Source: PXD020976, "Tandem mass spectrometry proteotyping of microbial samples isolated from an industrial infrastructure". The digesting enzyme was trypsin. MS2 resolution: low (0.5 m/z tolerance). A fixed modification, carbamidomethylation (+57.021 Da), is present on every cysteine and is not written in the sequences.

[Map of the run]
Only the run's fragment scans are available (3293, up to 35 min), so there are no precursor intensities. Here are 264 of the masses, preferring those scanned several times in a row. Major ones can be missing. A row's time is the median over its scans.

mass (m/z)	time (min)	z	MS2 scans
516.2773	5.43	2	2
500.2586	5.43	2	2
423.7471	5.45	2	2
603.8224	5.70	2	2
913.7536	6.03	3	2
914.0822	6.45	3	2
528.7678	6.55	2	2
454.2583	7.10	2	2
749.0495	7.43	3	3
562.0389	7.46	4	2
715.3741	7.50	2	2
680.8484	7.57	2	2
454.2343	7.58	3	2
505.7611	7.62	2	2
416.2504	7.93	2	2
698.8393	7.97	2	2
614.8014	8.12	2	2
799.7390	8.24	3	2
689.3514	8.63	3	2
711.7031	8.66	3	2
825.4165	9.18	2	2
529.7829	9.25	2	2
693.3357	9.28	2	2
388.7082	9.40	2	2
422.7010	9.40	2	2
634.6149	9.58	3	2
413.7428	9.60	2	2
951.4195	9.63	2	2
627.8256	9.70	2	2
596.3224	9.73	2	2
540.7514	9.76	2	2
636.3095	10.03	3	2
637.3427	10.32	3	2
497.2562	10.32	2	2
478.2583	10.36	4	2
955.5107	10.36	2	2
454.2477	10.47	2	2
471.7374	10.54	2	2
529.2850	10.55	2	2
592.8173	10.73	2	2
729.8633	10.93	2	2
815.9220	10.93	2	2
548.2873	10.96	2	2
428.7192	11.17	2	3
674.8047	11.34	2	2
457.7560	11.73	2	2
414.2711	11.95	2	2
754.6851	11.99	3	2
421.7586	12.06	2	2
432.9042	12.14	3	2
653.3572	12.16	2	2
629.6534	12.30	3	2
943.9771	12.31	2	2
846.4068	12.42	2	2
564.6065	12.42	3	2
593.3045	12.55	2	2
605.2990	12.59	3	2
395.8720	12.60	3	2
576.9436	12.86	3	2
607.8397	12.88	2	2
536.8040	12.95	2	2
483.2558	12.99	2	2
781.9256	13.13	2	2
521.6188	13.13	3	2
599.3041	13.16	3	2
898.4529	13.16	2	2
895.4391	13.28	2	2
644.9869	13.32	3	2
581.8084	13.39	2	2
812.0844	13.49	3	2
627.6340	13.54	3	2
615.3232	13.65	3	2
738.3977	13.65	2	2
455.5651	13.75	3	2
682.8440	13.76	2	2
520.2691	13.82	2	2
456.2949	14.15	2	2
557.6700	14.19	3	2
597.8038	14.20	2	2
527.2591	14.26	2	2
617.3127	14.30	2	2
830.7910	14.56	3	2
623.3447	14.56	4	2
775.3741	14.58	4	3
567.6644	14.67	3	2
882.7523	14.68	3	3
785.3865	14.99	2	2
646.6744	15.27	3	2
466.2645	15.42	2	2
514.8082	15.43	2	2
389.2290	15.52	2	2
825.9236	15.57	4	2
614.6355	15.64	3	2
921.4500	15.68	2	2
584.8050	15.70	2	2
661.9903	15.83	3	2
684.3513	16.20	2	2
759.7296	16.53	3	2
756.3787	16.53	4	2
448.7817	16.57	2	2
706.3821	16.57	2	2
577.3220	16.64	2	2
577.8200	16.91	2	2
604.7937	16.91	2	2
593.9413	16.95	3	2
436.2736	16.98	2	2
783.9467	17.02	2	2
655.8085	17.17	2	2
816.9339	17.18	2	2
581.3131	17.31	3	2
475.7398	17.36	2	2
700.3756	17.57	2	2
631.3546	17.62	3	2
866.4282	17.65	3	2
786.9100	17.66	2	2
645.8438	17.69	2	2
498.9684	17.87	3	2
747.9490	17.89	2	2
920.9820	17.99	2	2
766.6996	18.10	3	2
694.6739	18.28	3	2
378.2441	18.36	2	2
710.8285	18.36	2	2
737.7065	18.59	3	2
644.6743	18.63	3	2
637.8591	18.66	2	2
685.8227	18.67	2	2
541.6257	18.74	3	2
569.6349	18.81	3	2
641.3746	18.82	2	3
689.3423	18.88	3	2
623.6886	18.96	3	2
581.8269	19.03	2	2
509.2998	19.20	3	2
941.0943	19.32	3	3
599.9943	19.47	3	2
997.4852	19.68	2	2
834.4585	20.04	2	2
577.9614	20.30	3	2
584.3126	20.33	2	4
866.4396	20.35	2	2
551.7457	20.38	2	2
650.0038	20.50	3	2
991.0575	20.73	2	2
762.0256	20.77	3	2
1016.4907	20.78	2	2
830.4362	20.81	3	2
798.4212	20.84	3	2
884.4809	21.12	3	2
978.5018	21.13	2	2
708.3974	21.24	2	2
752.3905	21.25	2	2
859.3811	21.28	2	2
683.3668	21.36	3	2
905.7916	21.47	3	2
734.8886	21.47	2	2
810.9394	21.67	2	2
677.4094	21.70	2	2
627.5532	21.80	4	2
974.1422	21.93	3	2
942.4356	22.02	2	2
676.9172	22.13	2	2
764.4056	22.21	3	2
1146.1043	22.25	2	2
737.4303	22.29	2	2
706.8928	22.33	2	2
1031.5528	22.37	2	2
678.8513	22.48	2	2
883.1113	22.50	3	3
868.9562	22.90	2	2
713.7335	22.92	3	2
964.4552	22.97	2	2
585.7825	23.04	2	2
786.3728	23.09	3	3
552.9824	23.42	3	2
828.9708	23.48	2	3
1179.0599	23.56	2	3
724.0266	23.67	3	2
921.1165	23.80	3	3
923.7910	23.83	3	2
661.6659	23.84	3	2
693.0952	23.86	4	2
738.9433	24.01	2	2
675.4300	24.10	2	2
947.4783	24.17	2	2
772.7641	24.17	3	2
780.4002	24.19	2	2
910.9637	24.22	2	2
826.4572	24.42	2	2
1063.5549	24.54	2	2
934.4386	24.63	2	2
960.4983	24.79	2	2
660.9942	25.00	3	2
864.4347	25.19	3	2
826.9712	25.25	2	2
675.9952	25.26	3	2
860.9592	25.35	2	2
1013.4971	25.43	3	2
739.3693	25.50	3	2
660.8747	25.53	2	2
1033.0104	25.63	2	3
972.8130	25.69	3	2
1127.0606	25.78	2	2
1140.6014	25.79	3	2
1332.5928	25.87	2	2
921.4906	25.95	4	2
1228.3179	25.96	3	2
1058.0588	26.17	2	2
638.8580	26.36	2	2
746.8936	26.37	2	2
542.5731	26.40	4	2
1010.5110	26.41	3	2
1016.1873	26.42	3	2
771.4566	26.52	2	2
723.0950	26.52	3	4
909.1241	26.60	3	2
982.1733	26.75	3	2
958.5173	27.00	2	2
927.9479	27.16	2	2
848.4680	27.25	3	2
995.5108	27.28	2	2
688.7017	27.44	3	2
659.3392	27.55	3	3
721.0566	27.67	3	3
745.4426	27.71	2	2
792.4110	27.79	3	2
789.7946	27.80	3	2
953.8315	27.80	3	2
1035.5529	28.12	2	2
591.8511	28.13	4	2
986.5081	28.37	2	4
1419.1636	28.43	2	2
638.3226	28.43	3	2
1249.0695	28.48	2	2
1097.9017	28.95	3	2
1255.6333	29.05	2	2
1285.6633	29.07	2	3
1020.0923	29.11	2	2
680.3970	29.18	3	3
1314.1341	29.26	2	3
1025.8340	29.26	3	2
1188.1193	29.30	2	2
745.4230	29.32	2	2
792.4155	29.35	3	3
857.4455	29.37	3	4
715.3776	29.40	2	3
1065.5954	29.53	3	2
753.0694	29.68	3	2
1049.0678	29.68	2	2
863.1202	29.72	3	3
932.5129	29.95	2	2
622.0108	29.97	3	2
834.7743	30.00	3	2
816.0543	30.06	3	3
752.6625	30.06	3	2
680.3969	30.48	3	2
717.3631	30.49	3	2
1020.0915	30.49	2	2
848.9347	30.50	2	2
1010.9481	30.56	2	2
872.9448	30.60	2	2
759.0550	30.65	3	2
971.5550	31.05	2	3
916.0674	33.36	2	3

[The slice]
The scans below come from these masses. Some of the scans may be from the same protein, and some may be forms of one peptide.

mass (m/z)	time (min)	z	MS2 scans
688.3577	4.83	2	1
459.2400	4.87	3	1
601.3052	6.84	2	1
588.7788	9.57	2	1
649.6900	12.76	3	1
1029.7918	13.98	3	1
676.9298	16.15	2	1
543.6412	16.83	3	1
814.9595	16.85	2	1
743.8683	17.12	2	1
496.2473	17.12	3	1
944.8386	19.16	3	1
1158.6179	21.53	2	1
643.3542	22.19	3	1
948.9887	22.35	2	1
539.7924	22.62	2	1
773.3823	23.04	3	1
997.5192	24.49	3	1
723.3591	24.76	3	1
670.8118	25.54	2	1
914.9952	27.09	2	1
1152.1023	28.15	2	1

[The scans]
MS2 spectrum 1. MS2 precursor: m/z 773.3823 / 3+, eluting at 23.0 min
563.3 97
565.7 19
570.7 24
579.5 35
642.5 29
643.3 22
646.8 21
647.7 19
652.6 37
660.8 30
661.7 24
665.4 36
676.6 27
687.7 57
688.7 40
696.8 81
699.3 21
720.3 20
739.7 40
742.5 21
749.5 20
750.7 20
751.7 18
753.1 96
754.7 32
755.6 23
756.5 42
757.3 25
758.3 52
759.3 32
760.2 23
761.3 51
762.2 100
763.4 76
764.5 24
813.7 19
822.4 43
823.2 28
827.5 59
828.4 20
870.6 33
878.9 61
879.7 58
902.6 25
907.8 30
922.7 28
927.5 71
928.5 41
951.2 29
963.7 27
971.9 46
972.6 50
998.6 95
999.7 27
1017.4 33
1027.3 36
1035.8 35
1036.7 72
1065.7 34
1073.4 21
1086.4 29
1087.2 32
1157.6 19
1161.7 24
Assignment: no reliable match

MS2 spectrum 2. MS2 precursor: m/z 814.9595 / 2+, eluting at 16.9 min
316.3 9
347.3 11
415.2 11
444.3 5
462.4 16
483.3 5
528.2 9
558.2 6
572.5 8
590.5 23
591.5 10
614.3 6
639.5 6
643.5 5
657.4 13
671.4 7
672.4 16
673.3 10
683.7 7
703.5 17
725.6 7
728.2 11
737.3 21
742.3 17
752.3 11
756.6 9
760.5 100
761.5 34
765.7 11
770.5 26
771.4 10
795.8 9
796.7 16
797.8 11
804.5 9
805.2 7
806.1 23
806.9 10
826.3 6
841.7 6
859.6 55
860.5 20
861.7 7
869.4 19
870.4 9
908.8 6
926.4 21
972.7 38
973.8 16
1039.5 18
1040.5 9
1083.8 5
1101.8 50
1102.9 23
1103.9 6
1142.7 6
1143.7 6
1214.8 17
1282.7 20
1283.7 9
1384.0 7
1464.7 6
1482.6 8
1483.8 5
Assignment: VGEEIEIVGIKDTVK
Posterior probability: 99%
Peak identities: 760.5 is y7, 859.6 is y8, 1101.8 is y10, 972.7 is y9, 761.5 is y7 isotope, 770.5 is b7, 1102.9 is y10 isotope, 590.5 is y5, 806.1 is precursor-H2O 2+, 926.4 is b9, 737.3 is y13 2+, 860.5 is y8 isotope, 1282.7 is b12, 869.4 is b8, 1039.5 is b10, 1214.8 is y11, 703.5 is y6, 672.4 is y12 2+, 973.8 is y9 isotope, 462.4 is y4, 657.4 is b6, 347.3 is y3, 415.2 is b4, 765.7 is y14 2+, 752.3 is b7-H2O, 771.4 is b7 isotope, 591.5 is y5 isotope, 1283.7 is b12 isotope, 1040.5 is b10 isotope, 870.4 is b8 isotope, 528.2 is b5, 756.6 is y14-H2O 2+, 572.5 is y5-H2O, 1384.0 is b13, 639.5 is b6-H2O, 1464.7 is b14-H2O, 1083.8 is y10-H2O, 444.3 is y4-H2O

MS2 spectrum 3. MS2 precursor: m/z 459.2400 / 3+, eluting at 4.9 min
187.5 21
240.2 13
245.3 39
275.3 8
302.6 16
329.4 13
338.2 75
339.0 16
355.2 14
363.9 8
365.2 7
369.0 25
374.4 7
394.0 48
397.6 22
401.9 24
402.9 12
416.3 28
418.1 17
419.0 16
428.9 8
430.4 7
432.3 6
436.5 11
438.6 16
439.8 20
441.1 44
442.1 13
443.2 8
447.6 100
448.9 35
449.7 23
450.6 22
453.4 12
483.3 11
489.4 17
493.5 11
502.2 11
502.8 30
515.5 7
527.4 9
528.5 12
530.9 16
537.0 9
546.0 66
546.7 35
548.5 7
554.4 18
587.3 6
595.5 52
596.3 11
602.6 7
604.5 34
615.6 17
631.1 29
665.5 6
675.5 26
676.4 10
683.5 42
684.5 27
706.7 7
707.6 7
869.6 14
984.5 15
Assignment: EGVSKAEADDVKK
Posterior probability: 99%
Peak identities: 338.2 is y6 2+, 546.0 is y10 2+, 595.5 is y11 2+, 245.3 is y4 2+, 604.5 is y5, 675.5 is y6, 397.6 is y11 3+, 554.4 is b6-H2O, 489.4 is y4, 615.6 is b12 2+, 438.6 is y8 2+, 984.5 is b10-H2O, 355.2 is b4-H2O, 453.4 is precursor-H2O 3+, 502.2 is b10 2+ or y9 2+, 483.3 is b5-H2O, 676.4 is y6 isotope, 275.3 is y2, 374.4 is y3

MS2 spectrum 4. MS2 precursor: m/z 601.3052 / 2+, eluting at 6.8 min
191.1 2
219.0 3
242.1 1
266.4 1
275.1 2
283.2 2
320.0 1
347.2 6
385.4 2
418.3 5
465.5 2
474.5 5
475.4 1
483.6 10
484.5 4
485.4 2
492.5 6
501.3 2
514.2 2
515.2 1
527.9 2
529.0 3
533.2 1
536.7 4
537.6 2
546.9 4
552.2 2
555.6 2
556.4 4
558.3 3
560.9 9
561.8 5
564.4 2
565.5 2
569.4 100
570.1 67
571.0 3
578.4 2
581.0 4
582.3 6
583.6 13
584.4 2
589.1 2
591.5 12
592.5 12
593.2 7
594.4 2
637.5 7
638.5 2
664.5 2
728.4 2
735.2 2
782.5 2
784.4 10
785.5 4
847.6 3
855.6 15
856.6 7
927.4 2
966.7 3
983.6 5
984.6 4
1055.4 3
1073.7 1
Assignment: M[+15.9949]AQAFYAQKK
Posterior probability: 95%
Peak identities: 855.6 is y7, 784.4 is y6, 856.6 is y7 isotope, 637.5 is y5, 492.5 is y8 2+, 347.2 is b3, 983.6 is y8, 474.5 is y4, 418.3 is b4, 785.5 is y6 isotope, 219.0 is b2, 966.7 is y8-NH3, 527.9 is y9 2+, 927.4 is b8, 385.4 is y3-H2O, 191.1 is a2, 638.5 is y5 isotope, 728.4 is b6, 475.4 is y4 isotope

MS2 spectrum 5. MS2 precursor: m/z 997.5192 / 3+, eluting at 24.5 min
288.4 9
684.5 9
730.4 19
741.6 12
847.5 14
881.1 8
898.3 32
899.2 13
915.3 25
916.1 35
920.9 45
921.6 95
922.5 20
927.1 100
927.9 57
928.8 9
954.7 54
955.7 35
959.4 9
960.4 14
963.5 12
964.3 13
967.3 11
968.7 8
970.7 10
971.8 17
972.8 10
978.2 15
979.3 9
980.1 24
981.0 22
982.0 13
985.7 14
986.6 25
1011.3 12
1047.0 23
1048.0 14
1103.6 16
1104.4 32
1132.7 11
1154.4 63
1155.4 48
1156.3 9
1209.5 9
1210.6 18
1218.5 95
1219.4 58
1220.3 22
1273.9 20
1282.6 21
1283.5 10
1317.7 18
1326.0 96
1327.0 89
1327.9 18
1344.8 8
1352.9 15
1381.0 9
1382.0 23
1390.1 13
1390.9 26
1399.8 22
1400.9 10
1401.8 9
Assignment: LVQSQQTNAILTTFNEVNMKPVMDLR
Posterior probability: 99%
Peak identities: 927.1 is y24 3+, 1326.0 is y23 2+, 1218.5 is y21 2+, 1154.4 is y20 2+, 954.7 is y16 2+, 898.3 is y15 2+, 1047.0 is y18 2+, 1399.8 is b25-H2O 2+, 1282.6 is y22 2+, 730.4 is y6, 1103.6 is y9 or y19 2+, 847.5 is y14 2+, 1390.1 is y24 2+, 1011.3 is y17 2+, 970.7 is b9, 288.4 is y2, 684.5 is b6

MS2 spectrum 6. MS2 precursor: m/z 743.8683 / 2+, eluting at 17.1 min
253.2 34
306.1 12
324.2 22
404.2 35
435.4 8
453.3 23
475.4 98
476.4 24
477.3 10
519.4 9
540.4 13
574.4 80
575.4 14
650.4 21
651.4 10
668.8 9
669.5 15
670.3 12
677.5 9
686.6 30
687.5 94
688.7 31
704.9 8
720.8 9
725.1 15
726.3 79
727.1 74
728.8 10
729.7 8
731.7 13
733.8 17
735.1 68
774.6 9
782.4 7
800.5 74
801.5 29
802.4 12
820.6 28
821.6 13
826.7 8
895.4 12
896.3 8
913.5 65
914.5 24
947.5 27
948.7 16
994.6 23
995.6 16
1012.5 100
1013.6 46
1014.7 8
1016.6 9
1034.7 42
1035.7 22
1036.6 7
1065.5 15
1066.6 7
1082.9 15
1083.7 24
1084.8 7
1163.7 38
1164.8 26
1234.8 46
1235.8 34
Assignment: DHAESFLLVANDR
Posterior probability: 99%
Peak identities: 1012.5 is b9, 475.4 is y4, 687.5 is y6, 574.4 is y5, 800.5 is y7, 735.1 is precursor-H2O 2+, 913.5 is b8, 1013.6 is b9 isotope, 1234.8 is y11, 1034.7 is y9, 1163.7 is y10, 404.2 is y3, 253.2 is b2, 1235.8 is y11 isotope, 686.6 is y12 2+, 801.5 is y7 isotope, 947.5 is y8, 1164.8 is y10 isotope, 914.5 is b8 isotope, 476.4 is y4 isotope, 1083.7 is b10, 994.6 is b9-H2O, 453.3 is b4, 324.2 is b3, 1035.7 is y9 isotope, 995.6 is b9-H2O isotope, 669.5 is y6-H2O or b6-H2O, 1065.5 is b10-H2O, 575.4 is y5 isotope, 540.4 is b5, 306.1 is b3-H2O, 895.4 is b8-H2O, 1016.6 is y9-H2O, 896.3 is b8-H2O isotope, 435.4 is b4-H2O, 1084.8 is b10 isotope, 1066.6 is b10-H2O isotope

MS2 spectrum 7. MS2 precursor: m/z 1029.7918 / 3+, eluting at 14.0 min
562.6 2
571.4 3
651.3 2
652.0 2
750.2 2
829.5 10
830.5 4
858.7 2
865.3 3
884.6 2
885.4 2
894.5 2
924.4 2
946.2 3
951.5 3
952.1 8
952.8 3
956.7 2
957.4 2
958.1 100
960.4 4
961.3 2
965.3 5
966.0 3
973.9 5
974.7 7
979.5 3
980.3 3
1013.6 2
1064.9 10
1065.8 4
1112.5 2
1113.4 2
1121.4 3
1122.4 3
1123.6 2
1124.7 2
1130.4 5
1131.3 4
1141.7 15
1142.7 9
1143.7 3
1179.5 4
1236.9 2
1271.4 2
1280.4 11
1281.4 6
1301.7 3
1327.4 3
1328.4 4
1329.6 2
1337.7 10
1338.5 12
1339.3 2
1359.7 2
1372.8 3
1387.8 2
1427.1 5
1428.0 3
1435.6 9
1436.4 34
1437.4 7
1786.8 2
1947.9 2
Assignment: QGSDSAASAQGNVAGGHSPAWHGMGAEAEGHR
Posterior probability: 65%
Peak identities: 958.1 is y19 2+, 1064.9 is y21 2+, 1337.7 is y12, 960.4 is b11, 1122.4 is b24-H2O 2+, 1301.7 is b15, 865.3 is y16 2+, 1786.8 is y17, 961.3 is b11 isotope

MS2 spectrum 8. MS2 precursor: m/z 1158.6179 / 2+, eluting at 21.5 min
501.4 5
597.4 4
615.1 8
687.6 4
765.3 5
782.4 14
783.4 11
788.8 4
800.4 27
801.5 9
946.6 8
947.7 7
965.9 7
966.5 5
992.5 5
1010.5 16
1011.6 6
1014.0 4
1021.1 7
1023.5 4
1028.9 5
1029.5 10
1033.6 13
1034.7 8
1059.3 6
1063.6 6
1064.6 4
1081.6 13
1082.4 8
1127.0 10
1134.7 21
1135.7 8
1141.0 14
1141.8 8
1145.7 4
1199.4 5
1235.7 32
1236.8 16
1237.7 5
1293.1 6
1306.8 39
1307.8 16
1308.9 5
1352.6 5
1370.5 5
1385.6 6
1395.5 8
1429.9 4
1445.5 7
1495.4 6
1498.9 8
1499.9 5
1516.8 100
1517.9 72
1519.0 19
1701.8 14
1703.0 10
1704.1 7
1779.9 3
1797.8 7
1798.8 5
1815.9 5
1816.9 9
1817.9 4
Assignment: SLADLDGQPIATTSGTTSVQLIK
Posterior probability: 99%
Peak identities: 1516.8 is y15, 1517.9 is y15 isotope, 1306.8 is y13, 1235.7 is y12, 800.4 is b8, 1134.7 is y11, 1236.8 is y12 isotope, 1010.5 is b10, 1307.8 is y13 isotope, 782.4 is b8-H2O, 1701.8 is y17, 1081.6 is b11, 1033.6 is y10, 1703.0 is y17 isotope, 1816.9 is y18, 801.5 is b8 isotope, 1034.7 is y10 isotope, 1082.4 is b11 isotope, 1498.9 is y15-H2O, 946.6 is y9, 1135.7 is y11 isotope, 1063.6 is b11-H2O, 1011.6 is b10 isotope, 992.5 is b10-H2O, 1815.9 is b19, 501.4 is y4, 687.6 is y6, 1817.9 is y18 isotope, 597.4 is b6-H2O

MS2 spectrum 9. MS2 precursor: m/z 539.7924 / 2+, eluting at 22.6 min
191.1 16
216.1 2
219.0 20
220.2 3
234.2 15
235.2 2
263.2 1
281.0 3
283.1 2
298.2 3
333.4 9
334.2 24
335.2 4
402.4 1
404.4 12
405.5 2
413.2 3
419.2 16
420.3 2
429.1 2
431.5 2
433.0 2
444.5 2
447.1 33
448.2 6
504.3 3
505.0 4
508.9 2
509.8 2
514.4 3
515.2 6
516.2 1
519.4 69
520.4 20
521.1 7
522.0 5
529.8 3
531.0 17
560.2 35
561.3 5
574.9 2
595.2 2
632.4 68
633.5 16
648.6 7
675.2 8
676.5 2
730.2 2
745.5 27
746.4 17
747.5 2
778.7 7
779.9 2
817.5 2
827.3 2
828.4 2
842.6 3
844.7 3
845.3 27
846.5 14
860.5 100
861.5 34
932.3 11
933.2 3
Assignment: AFDLLDAVSK
Posterior probability: 99%
Peak identities: 860.5 is y8, 519.4 is y5, 632.4 is y6, 560.2 is b5, 861.5 is y8 isotope, 447.1 is b4, 845.3 is b8, 745.5 is y7, 334.2 is b3, 520.4 is y5 isotope, 219.0 is b2, 531.0 is precursor-H2O 2+, 191.1 is a2, 419.2 is a4, 633.5 is y6 isotope, 234.2 is y2, 846.5 is b8 isotope, 404.4 is y4, 932.3 is b9, 333.4 is y3, 675.2 is b6, 448.2 is b4 isotope, 561.3 is b5 isotope, 842.6 is y8-H2O, 504.3 is y9 2+, 933.2 is b9 isotope, 817.5 is a8, 216.1 is y2-H2O, 405.5 is y4 isotope

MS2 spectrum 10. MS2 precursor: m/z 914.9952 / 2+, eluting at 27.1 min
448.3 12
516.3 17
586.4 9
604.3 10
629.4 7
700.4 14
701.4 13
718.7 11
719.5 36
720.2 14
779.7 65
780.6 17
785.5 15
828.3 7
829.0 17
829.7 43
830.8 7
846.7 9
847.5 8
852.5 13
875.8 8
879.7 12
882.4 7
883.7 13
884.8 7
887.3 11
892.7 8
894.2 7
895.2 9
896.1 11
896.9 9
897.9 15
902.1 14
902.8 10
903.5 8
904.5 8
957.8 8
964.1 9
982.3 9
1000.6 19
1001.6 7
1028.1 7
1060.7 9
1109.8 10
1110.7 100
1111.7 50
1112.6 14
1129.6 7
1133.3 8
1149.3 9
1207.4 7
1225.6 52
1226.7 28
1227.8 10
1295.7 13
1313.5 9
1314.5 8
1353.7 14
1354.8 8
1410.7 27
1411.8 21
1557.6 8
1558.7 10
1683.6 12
Assignment: ATVFGQDPAIEALANAIK
Posterior probability: 99%
Peak identities: 1110.7 is y11, 779.7 is y15 2+, 1225.6 is y12, 1111.7 is y11 isotope, 829.7 is y8, 719.5 is b7, 1226.7 is y12 isotope, 1410.7 is y14, 1411.8 is y14 isotope, 1000.6 is b10, 829.0 is y16 2+, 516.3 is y5, 700.4 is y7, 1353.7 is y13, 1295.7 is b13-H2O, 448.3 is a5, 879.7 is y17 2+, 887.3 is b9, 604.3 is b6, 586.4 is b6-H2O, 1313.5 is b13, 1354.8 is y13 isotope, 1314.5 is b13 isotope, 1557.6 is y15, 629.4 is y6, 830.8 is y8 isotope, 1001.6 is b10 isotope, 1129.6 is b11

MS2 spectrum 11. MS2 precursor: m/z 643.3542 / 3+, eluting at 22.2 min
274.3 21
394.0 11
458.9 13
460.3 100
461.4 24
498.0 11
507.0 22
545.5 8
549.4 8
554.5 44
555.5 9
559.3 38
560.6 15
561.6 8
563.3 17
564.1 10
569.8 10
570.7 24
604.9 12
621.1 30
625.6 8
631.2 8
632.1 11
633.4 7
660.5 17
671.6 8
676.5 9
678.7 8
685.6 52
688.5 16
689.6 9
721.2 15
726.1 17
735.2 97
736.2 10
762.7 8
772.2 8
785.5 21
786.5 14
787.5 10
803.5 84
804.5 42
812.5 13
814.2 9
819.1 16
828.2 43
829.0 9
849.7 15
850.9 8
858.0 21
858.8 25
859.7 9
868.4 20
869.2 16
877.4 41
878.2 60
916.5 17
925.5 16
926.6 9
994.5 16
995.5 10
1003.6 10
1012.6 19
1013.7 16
Assignment: IADSALDEVVVTDTIPLR with an M+1 precursor
Posterior probability: 30%
Peak identities: 735.2 is y13 2+, 877.4 is b17 2+, 621.1 is y11 2+, 772.2 is b15 2+

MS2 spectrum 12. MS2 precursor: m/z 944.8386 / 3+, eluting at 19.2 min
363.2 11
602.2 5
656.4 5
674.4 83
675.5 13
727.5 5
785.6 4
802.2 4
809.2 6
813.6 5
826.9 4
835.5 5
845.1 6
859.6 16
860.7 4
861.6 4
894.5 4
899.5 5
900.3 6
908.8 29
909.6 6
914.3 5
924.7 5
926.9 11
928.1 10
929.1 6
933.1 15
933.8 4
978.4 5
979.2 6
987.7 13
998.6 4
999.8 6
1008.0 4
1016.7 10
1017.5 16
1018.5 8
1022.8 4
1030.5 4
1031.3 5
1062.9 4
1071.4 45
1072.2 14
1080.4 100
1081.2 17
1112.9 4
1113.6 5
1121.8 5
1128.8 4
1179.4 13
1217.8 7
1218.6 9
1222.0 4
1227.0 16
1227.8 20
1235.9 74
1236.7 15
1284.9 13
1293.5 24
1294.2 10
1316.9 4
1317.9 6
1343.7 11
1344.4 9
Assignment: unidentified

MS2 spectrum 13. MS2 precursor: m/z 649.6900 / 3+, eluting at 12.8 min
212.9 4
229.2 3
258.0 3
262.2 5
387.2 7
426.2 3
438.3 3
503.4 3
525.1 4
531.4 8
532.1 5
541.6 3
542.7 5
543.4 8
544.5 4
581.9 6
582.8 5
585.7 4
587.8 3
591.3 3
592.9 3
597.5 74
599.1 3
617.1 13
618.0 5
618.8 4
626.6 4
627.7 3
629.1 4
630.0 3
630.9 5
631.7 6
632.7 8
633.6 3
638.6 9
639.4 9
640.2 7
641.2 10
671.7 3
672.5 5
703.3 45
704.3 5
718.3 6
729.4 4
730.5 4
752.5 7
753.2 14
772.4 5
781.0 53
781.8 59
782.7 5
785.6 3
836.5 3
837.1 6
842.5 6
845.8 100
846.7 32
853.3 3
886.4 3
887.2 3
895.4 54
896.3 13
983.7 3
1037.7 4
Assignment: not identified

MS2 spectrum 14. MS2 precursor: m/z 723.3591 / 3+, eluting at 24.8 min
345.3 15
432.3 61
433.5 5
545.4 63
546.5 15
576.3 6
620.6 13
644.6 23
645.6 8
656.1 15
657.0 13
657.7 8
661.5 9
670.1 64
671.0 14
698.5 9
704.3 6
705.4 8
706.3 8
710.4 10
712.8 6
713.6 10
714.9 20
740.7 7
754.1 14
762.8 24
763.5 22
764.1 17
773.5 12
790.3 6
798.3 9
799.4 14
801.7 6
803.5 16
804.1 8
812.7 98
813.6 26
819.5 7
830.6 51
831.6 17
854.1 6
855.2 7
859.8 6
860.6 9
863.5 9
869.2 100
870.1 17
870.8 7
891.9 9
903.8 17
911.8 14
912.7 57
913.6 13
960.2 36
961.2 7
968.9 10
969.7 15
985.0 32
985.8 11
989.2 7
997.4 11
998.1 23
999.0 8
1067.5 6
Assignment: no peptide assigned

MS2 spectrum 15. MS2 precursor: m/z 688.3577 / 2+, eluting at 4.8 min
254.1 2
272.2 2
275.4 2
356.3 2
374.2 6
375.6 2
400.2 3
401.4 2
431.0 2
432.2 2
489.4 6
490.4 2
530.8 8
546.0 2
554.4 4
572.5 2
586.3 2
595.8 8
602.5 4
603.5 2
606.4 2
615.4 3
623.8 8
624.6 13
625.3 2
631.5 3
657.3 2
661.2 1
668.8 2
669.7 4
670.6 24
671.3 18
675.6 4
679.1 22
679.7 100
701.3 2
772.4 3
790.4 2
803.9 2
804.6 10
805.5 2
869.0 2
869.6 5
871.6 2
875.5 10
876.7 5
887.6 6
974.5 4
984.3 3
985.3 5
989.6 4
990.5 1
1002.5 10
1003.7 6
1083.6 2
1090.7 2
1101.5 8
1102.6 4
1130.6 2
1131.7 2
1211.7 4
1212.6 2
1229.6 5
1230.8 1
Assignment: EGVSKAEADDVKK
Posterior probability: 99%
Peak identities: 679.7 is precursor-H2O 2+, 875.5 is y8, 1002.5 is b10, 804.6 is y7, 1101.5 is b11, 623.8 is y12 2+, 887.6 is b9, 374.2 is y3, 489.4 is y4, 869.6 is b9-H2O, 974.5 is a10, 554.4 is b6-H2O, 1102.6 is b11 isotope, 1211.7 is b12-H2O, 772.4 is b8, 490.4 is y4 isotope, 356.3 is y3-H2O, 805.5 is y7 isotope

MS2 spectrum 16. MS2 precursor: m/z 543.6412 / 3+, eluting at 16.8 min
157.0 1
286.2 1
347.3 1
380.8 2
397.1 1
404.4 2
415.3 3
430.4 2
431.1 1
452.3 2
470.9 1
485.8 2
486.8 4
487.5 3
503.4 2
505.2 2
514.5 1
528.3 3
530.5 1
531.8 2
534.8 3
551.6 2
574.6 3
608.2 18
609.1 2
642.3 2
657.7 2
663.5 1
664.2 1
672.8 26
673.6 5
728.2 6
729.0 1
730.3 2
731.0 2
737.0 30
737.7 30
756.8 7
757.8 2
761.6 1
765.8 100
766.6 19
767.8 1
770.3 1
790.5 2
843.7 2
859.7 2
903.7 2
The same neutral mass as scan 2, at another charge and at about the same time. Recurring here: scan 2's b4, b5, y12 2+, y13 2+ and y14 2+.
Assignment: VGEEIEIVGIKDTVK
Posterior probability: 99%
Peak identities: 765.8 is y14 2+, 737.0 is y13 2+, 672.8 is y12 2+, 608.2 is y11 2+, 486.8 is y9 2+, 528.3 is b5, 415.3 is b4

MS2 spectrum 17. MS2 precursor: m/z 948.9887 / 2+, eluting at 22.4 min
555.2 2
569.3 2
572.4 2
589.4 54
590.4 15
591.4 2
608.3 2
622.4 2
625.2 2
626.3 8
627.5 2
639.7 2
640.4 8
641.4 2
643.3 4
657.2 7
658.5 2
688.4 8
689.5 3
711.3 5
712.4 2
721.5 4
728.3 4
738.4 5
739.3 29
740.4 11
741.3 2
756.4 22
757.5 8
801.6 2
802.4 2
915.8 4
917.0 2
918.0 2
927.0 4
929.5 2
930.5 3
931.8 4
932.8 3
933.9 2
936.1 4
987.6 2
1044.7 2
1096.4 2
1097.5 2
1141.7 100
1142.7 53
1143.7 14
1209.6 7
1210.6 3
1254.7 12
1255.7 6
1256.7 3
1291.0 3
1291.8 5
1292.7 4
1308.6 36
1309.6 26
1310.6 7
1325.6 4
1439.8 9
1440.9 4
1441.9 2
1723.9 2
Assignment: MGVAVNALPGGEIVPAMDR
Posterior probability: 99%
Peak identities: 1141.7 is y11, 589.4 is y5, 1142.7 is y11 isotope, 739.3 is b8-NH3, 756.4 is b8, 590.4 is y5 isotope, 1254.7 is y12, 740.4 is b8-NH3 isotope, 1439.8 is y14, 688.4 is y6, 626.3 is b7-NH3, 757.5 is b8 isotope, 1209.6 is b13, 1255.7 is y12 isotope, 738.4 is b8-H2O, 1291.8 is b14-NH3, 643.3 is b7, 1325.6 is y13, 1292.7 is b14-NH3 isotope, 1440.9 is y14 isotope, 1210.6 is b13 isotope, 930.5 is y8, 689.5 is y6 isotope, 801.6 is y7, 1044.7 is y10

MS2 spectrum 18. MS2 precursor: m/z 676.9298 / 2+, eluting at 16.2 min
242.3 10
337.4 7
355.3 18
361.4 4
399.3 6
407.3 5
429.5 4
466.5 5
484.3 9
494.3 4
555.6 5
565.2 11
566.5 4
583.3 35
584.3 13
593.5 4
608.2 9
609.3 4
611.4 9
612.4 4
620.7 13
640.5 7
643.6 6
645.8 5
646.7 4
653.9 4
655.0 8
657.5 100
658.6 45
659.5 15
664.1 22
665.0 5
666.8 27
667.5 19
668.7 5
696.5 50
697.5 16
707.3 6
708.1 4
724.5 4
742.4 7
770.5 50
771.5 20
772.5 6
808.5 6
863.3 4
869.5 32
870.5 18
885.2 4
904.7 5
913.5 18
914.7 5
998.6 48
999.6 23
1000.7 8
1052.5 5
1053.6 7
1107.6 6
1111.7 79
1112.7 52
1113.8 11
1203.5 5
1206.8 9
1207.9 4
Assignment: LKIEVLPAGSVVK
Posterior probability: 98%
Peak identities: 657.5 is y7, 1111.7 is y11, 1112.7 is y11 isotope, 696.5 is b6, 770.5 is y8, 998.6 is y10, 658.6 is y7 isotope, 583.3 is b5, 869.5 is y9, 999.6 is y10 isotope, 771.5 is y8 isotope, 870.5 is y9 isotope, 355.3 is b3, 697.5 is b6 isotope, 584.3 is b5 isotope, 620.7 is y12 2+, 242.3 is b2, 484.3 is b4, 611.4 is y12-H2O 2+, 1206.8 is b12, 640.5 is y7-NH3, 1107.6 is b11, 466.5 is b4-H2O, 904.7 is b9-NH3, 1207.9 is b12 isotope, 566.5 is b5-NH3

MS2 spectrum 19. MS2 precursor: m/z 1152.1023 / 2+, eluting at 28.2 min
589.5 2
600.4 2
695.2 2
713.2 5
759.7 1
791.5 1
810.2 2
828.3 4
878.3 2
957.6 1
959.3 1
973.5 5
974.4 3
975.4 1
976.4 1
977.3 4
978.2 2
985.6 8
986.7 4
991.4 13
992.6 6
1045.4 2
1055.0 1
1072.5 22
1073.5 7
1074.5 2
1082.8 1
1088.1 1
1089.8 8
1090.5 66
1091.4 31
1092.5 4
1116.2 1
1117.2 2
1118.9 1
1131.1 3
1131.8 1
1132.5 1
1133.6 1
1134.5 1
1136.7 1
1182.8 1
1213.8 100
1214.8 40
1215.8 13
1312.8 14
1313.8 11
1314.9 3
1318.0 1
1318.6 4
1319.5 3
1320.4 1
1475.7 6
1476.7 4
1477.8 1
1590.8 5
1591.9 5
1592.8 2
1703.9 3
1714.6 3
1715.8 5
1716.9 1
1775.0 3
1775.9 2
Assignment: not identified

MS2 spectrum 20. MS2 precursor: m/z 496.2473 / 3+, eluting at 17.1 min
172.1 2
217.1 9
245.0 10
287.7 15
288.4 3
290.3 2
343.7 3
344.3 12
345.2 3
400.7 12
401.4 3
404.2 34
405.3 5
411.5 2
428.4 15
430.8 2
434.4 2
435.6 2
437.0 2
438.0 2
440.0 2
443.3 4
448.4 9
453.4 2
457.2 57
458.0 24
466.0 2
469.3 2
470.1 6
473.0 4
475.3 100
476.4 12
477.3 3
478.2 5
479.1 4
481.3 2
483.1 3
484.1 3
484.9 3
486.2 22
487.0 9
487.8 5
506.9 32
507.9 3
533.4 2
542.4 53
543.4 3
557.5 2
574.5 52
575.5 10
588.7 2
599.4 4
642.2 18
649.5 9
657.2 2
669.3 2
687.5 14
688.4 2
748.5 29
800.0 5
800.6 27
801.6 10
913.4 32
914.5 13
The same neutral mass as scan 6, in a different charge state and at about the same time. Shared peaks include scan 6's b8, y3, y4 and y5.
Assignment: DHAESFLLVANDR
Posterior probability: 95%
Peak identities: 475.3 is y4, 457.2 is b8 2+, 542.4 is b10 2+, 574.5 is y5, 404.2 is y3, 506.9 is b9 2+, 913.4 is b8, 800.6 is y7 or b7, 287.7 is y5 2+, 687.5 is y6 or b6, 914.5 is b8 isotope, 476.4 is y4 isotope, 344.3 is y6 2+ or b6 2+, 400.7 is b7 2+ or y7 2+, 575.5 is y5 isotope, 448.4 is b8-H2O 2+, 405.3 is y3 isotope, 599.4 is b11 2+, 290.3 is y2

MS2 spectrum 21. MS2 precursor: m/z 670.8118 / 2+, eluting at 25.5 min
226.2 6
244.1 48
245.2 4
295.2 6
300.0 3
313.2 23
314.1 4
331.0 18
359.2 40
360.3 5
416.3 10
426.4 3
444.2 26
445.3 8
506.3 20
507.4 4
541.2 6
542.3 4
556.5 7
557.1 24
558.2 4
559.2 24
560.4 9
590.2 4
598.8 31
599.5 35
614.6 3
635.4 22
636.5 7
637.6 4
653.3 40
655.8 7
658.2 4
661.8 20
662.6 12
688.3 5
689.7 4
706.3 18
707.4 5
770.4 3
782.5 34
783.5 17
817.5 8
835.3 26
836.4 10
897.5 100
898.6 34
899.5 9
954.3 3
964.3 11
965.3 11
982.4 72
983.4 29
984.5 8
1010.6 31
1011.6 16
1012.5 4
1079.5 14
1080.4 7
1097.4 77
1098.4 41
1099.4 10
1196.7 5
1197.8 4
Assignment: GSWLDFEFDPK
Posterior probability: 99%
Peak identities: 897.5 is y7, 1097.4 is b9, 982.4 is b8, 244.1 is y2, 1098.4 is b9 isotope, 359.2 is y3, 898.6 is y7 isotope, 782.5 is y6, 1010.6 is y8, 598.8 is y9 2+, 983.4 is b8 isotope, 444.2 is b4, 835.3 is b7, 559.2 is b5, 313.2 is b3-H2O, 635.4 is y5, 661.8 is precursor-H2O 2+, 506.3 is y4, 706.3 is b6, 331.0 is b3, 783.5 is y6 isotope, 1011.6 is y8 isotope, 1079.5 is b9-H2O, 964.3 is b8-H2O, 416.3 is a4, 836.4 is b7 isotope, 560.4 is b5 isotope, 817.5 is b7-H2O, 445.3 is b4 isotope, 636.5 is y5 isotope, 1080.4 is b9-H2O isotope, 226.2 is y2-H2O, 541.2 is b5-H2O, 707.4 is b6 isotope, 688.3 is b6-H2O, 1196.7 is y9, 360.3 is y3 isotope, 507.4 is y4 isotope, 1197.8 is y9 isotope, 954.3 is a8, 426.4 is b4-H2O

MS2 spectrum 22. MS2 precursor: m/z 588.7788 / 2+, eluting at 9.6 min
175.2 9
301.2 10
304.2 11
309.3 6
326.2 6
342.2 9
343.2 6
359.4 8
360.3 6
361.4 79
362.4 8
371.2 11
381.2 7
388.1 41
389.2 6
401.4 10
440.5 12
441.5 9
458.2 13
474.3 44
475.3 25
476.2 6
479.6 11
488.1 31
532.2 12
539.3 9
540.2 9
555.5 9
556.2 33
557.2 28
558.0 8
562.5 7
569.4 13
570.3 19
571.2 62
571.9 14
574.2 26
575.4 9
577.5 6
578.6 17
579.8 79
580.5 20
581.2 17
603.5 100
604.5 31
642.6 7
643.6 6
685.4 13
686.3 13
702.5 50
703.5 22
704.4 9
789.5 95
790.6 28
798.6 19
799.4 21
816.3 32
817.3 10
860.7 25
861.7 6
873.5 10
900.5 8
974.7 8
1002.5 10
Assignment: unidentified

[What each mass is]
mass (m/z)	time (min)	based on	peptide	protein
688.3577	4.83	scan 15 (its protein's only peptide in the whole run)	EGVSKAEADDVKK	rplL (rests on one peptide)
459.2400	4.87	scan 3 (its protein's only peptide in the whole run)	EGVSKAEADDVKK	rplL (rests on one peptide)
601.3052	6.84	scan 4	M[+15.9949]AQAFYAQKK	TRAP transporter substrate-binding protein (A0AA86J387)
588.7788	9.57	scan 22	unknown	-
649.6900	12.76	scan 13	unknown	-
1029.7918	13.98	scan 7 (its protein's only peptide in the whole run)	QGSDSAASAQGNVAGGHSPAWHGMGAEAEGHR (uncertain)	Type VI secretion protein (A0A2N4TJ74), if the peptide is right (rests on one peptide)
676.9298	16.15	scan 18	LKIEVLPAGSVVK	TRAP transporter substrate-binding protein (A0AA86J387)
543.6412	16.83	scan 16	VGEEIEIVGIKDTVK	Elongation factor Tu (A0AA86M971)
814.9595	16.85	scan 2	VGEEIEIVGIKDTVK	Elongation factor Tu (A0AA86M971)
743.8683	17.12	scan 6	DHAESFLLVANDR	Transporter substrate-binding domain-containing protein (A0AA86MFH8)
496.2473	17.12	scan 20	DHAESFLLVANDR	Transporter substrate-binding domain-containing protein (A0AA86MFH8)
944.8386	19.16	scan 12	unknown	-
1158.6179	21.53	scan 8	SLADLDGQPIATTSGTTSVQLIK	Transporter substrate-binding domain-containing protein (A0AA86MFH8)
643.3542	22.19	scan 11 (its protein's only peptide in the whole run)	IADSALDEVVVTDTIPLR with an M+1 precursor (only a guess)	prs, if the peptide is right (rests on one peptide)
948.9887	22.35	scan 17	MGVAVNALPGGEIVPAMDR	TRAP transporter substrate-binding protein (A0AA86J387)
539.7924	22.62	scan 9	AFDLLDAVSK	TRAP transporter substrate-binding protein (A0AA86J387)
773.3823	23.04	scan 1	unknown	-
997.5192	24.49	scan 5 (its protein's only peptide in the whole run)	LVQSQQTNAILTTFNEVNMKPVMDLR	odhB (rests on one peptide)
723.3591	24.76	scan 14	unknown	-
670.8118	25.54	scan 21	GSWLDFEFDPK	rpoB
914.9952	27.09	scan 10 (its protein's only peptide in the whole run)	ATVFGQDPAIEALANAIK	clpA (rests on one peptide)
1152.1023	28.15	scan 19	unknown	-

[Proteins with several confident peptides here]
- Scans 4, 9, 17 and 18: 4 peptides of TRAP transporter substrate-binding protein (RGQ30_18050, A0AA86J387, Limnobacter thiooxidans). These scans cover residues 71-93, 197-215 and 363-372 of its 372 residues.
- Scans 6, 8 and 20: 2 peptides of Transporter substrate-binding domain-containing protein (RGQ30_27060, A0AA86MFH8, Limnobacter thiooxidans). These scans cover residues 144-166 and 183-195 of its 299 residues.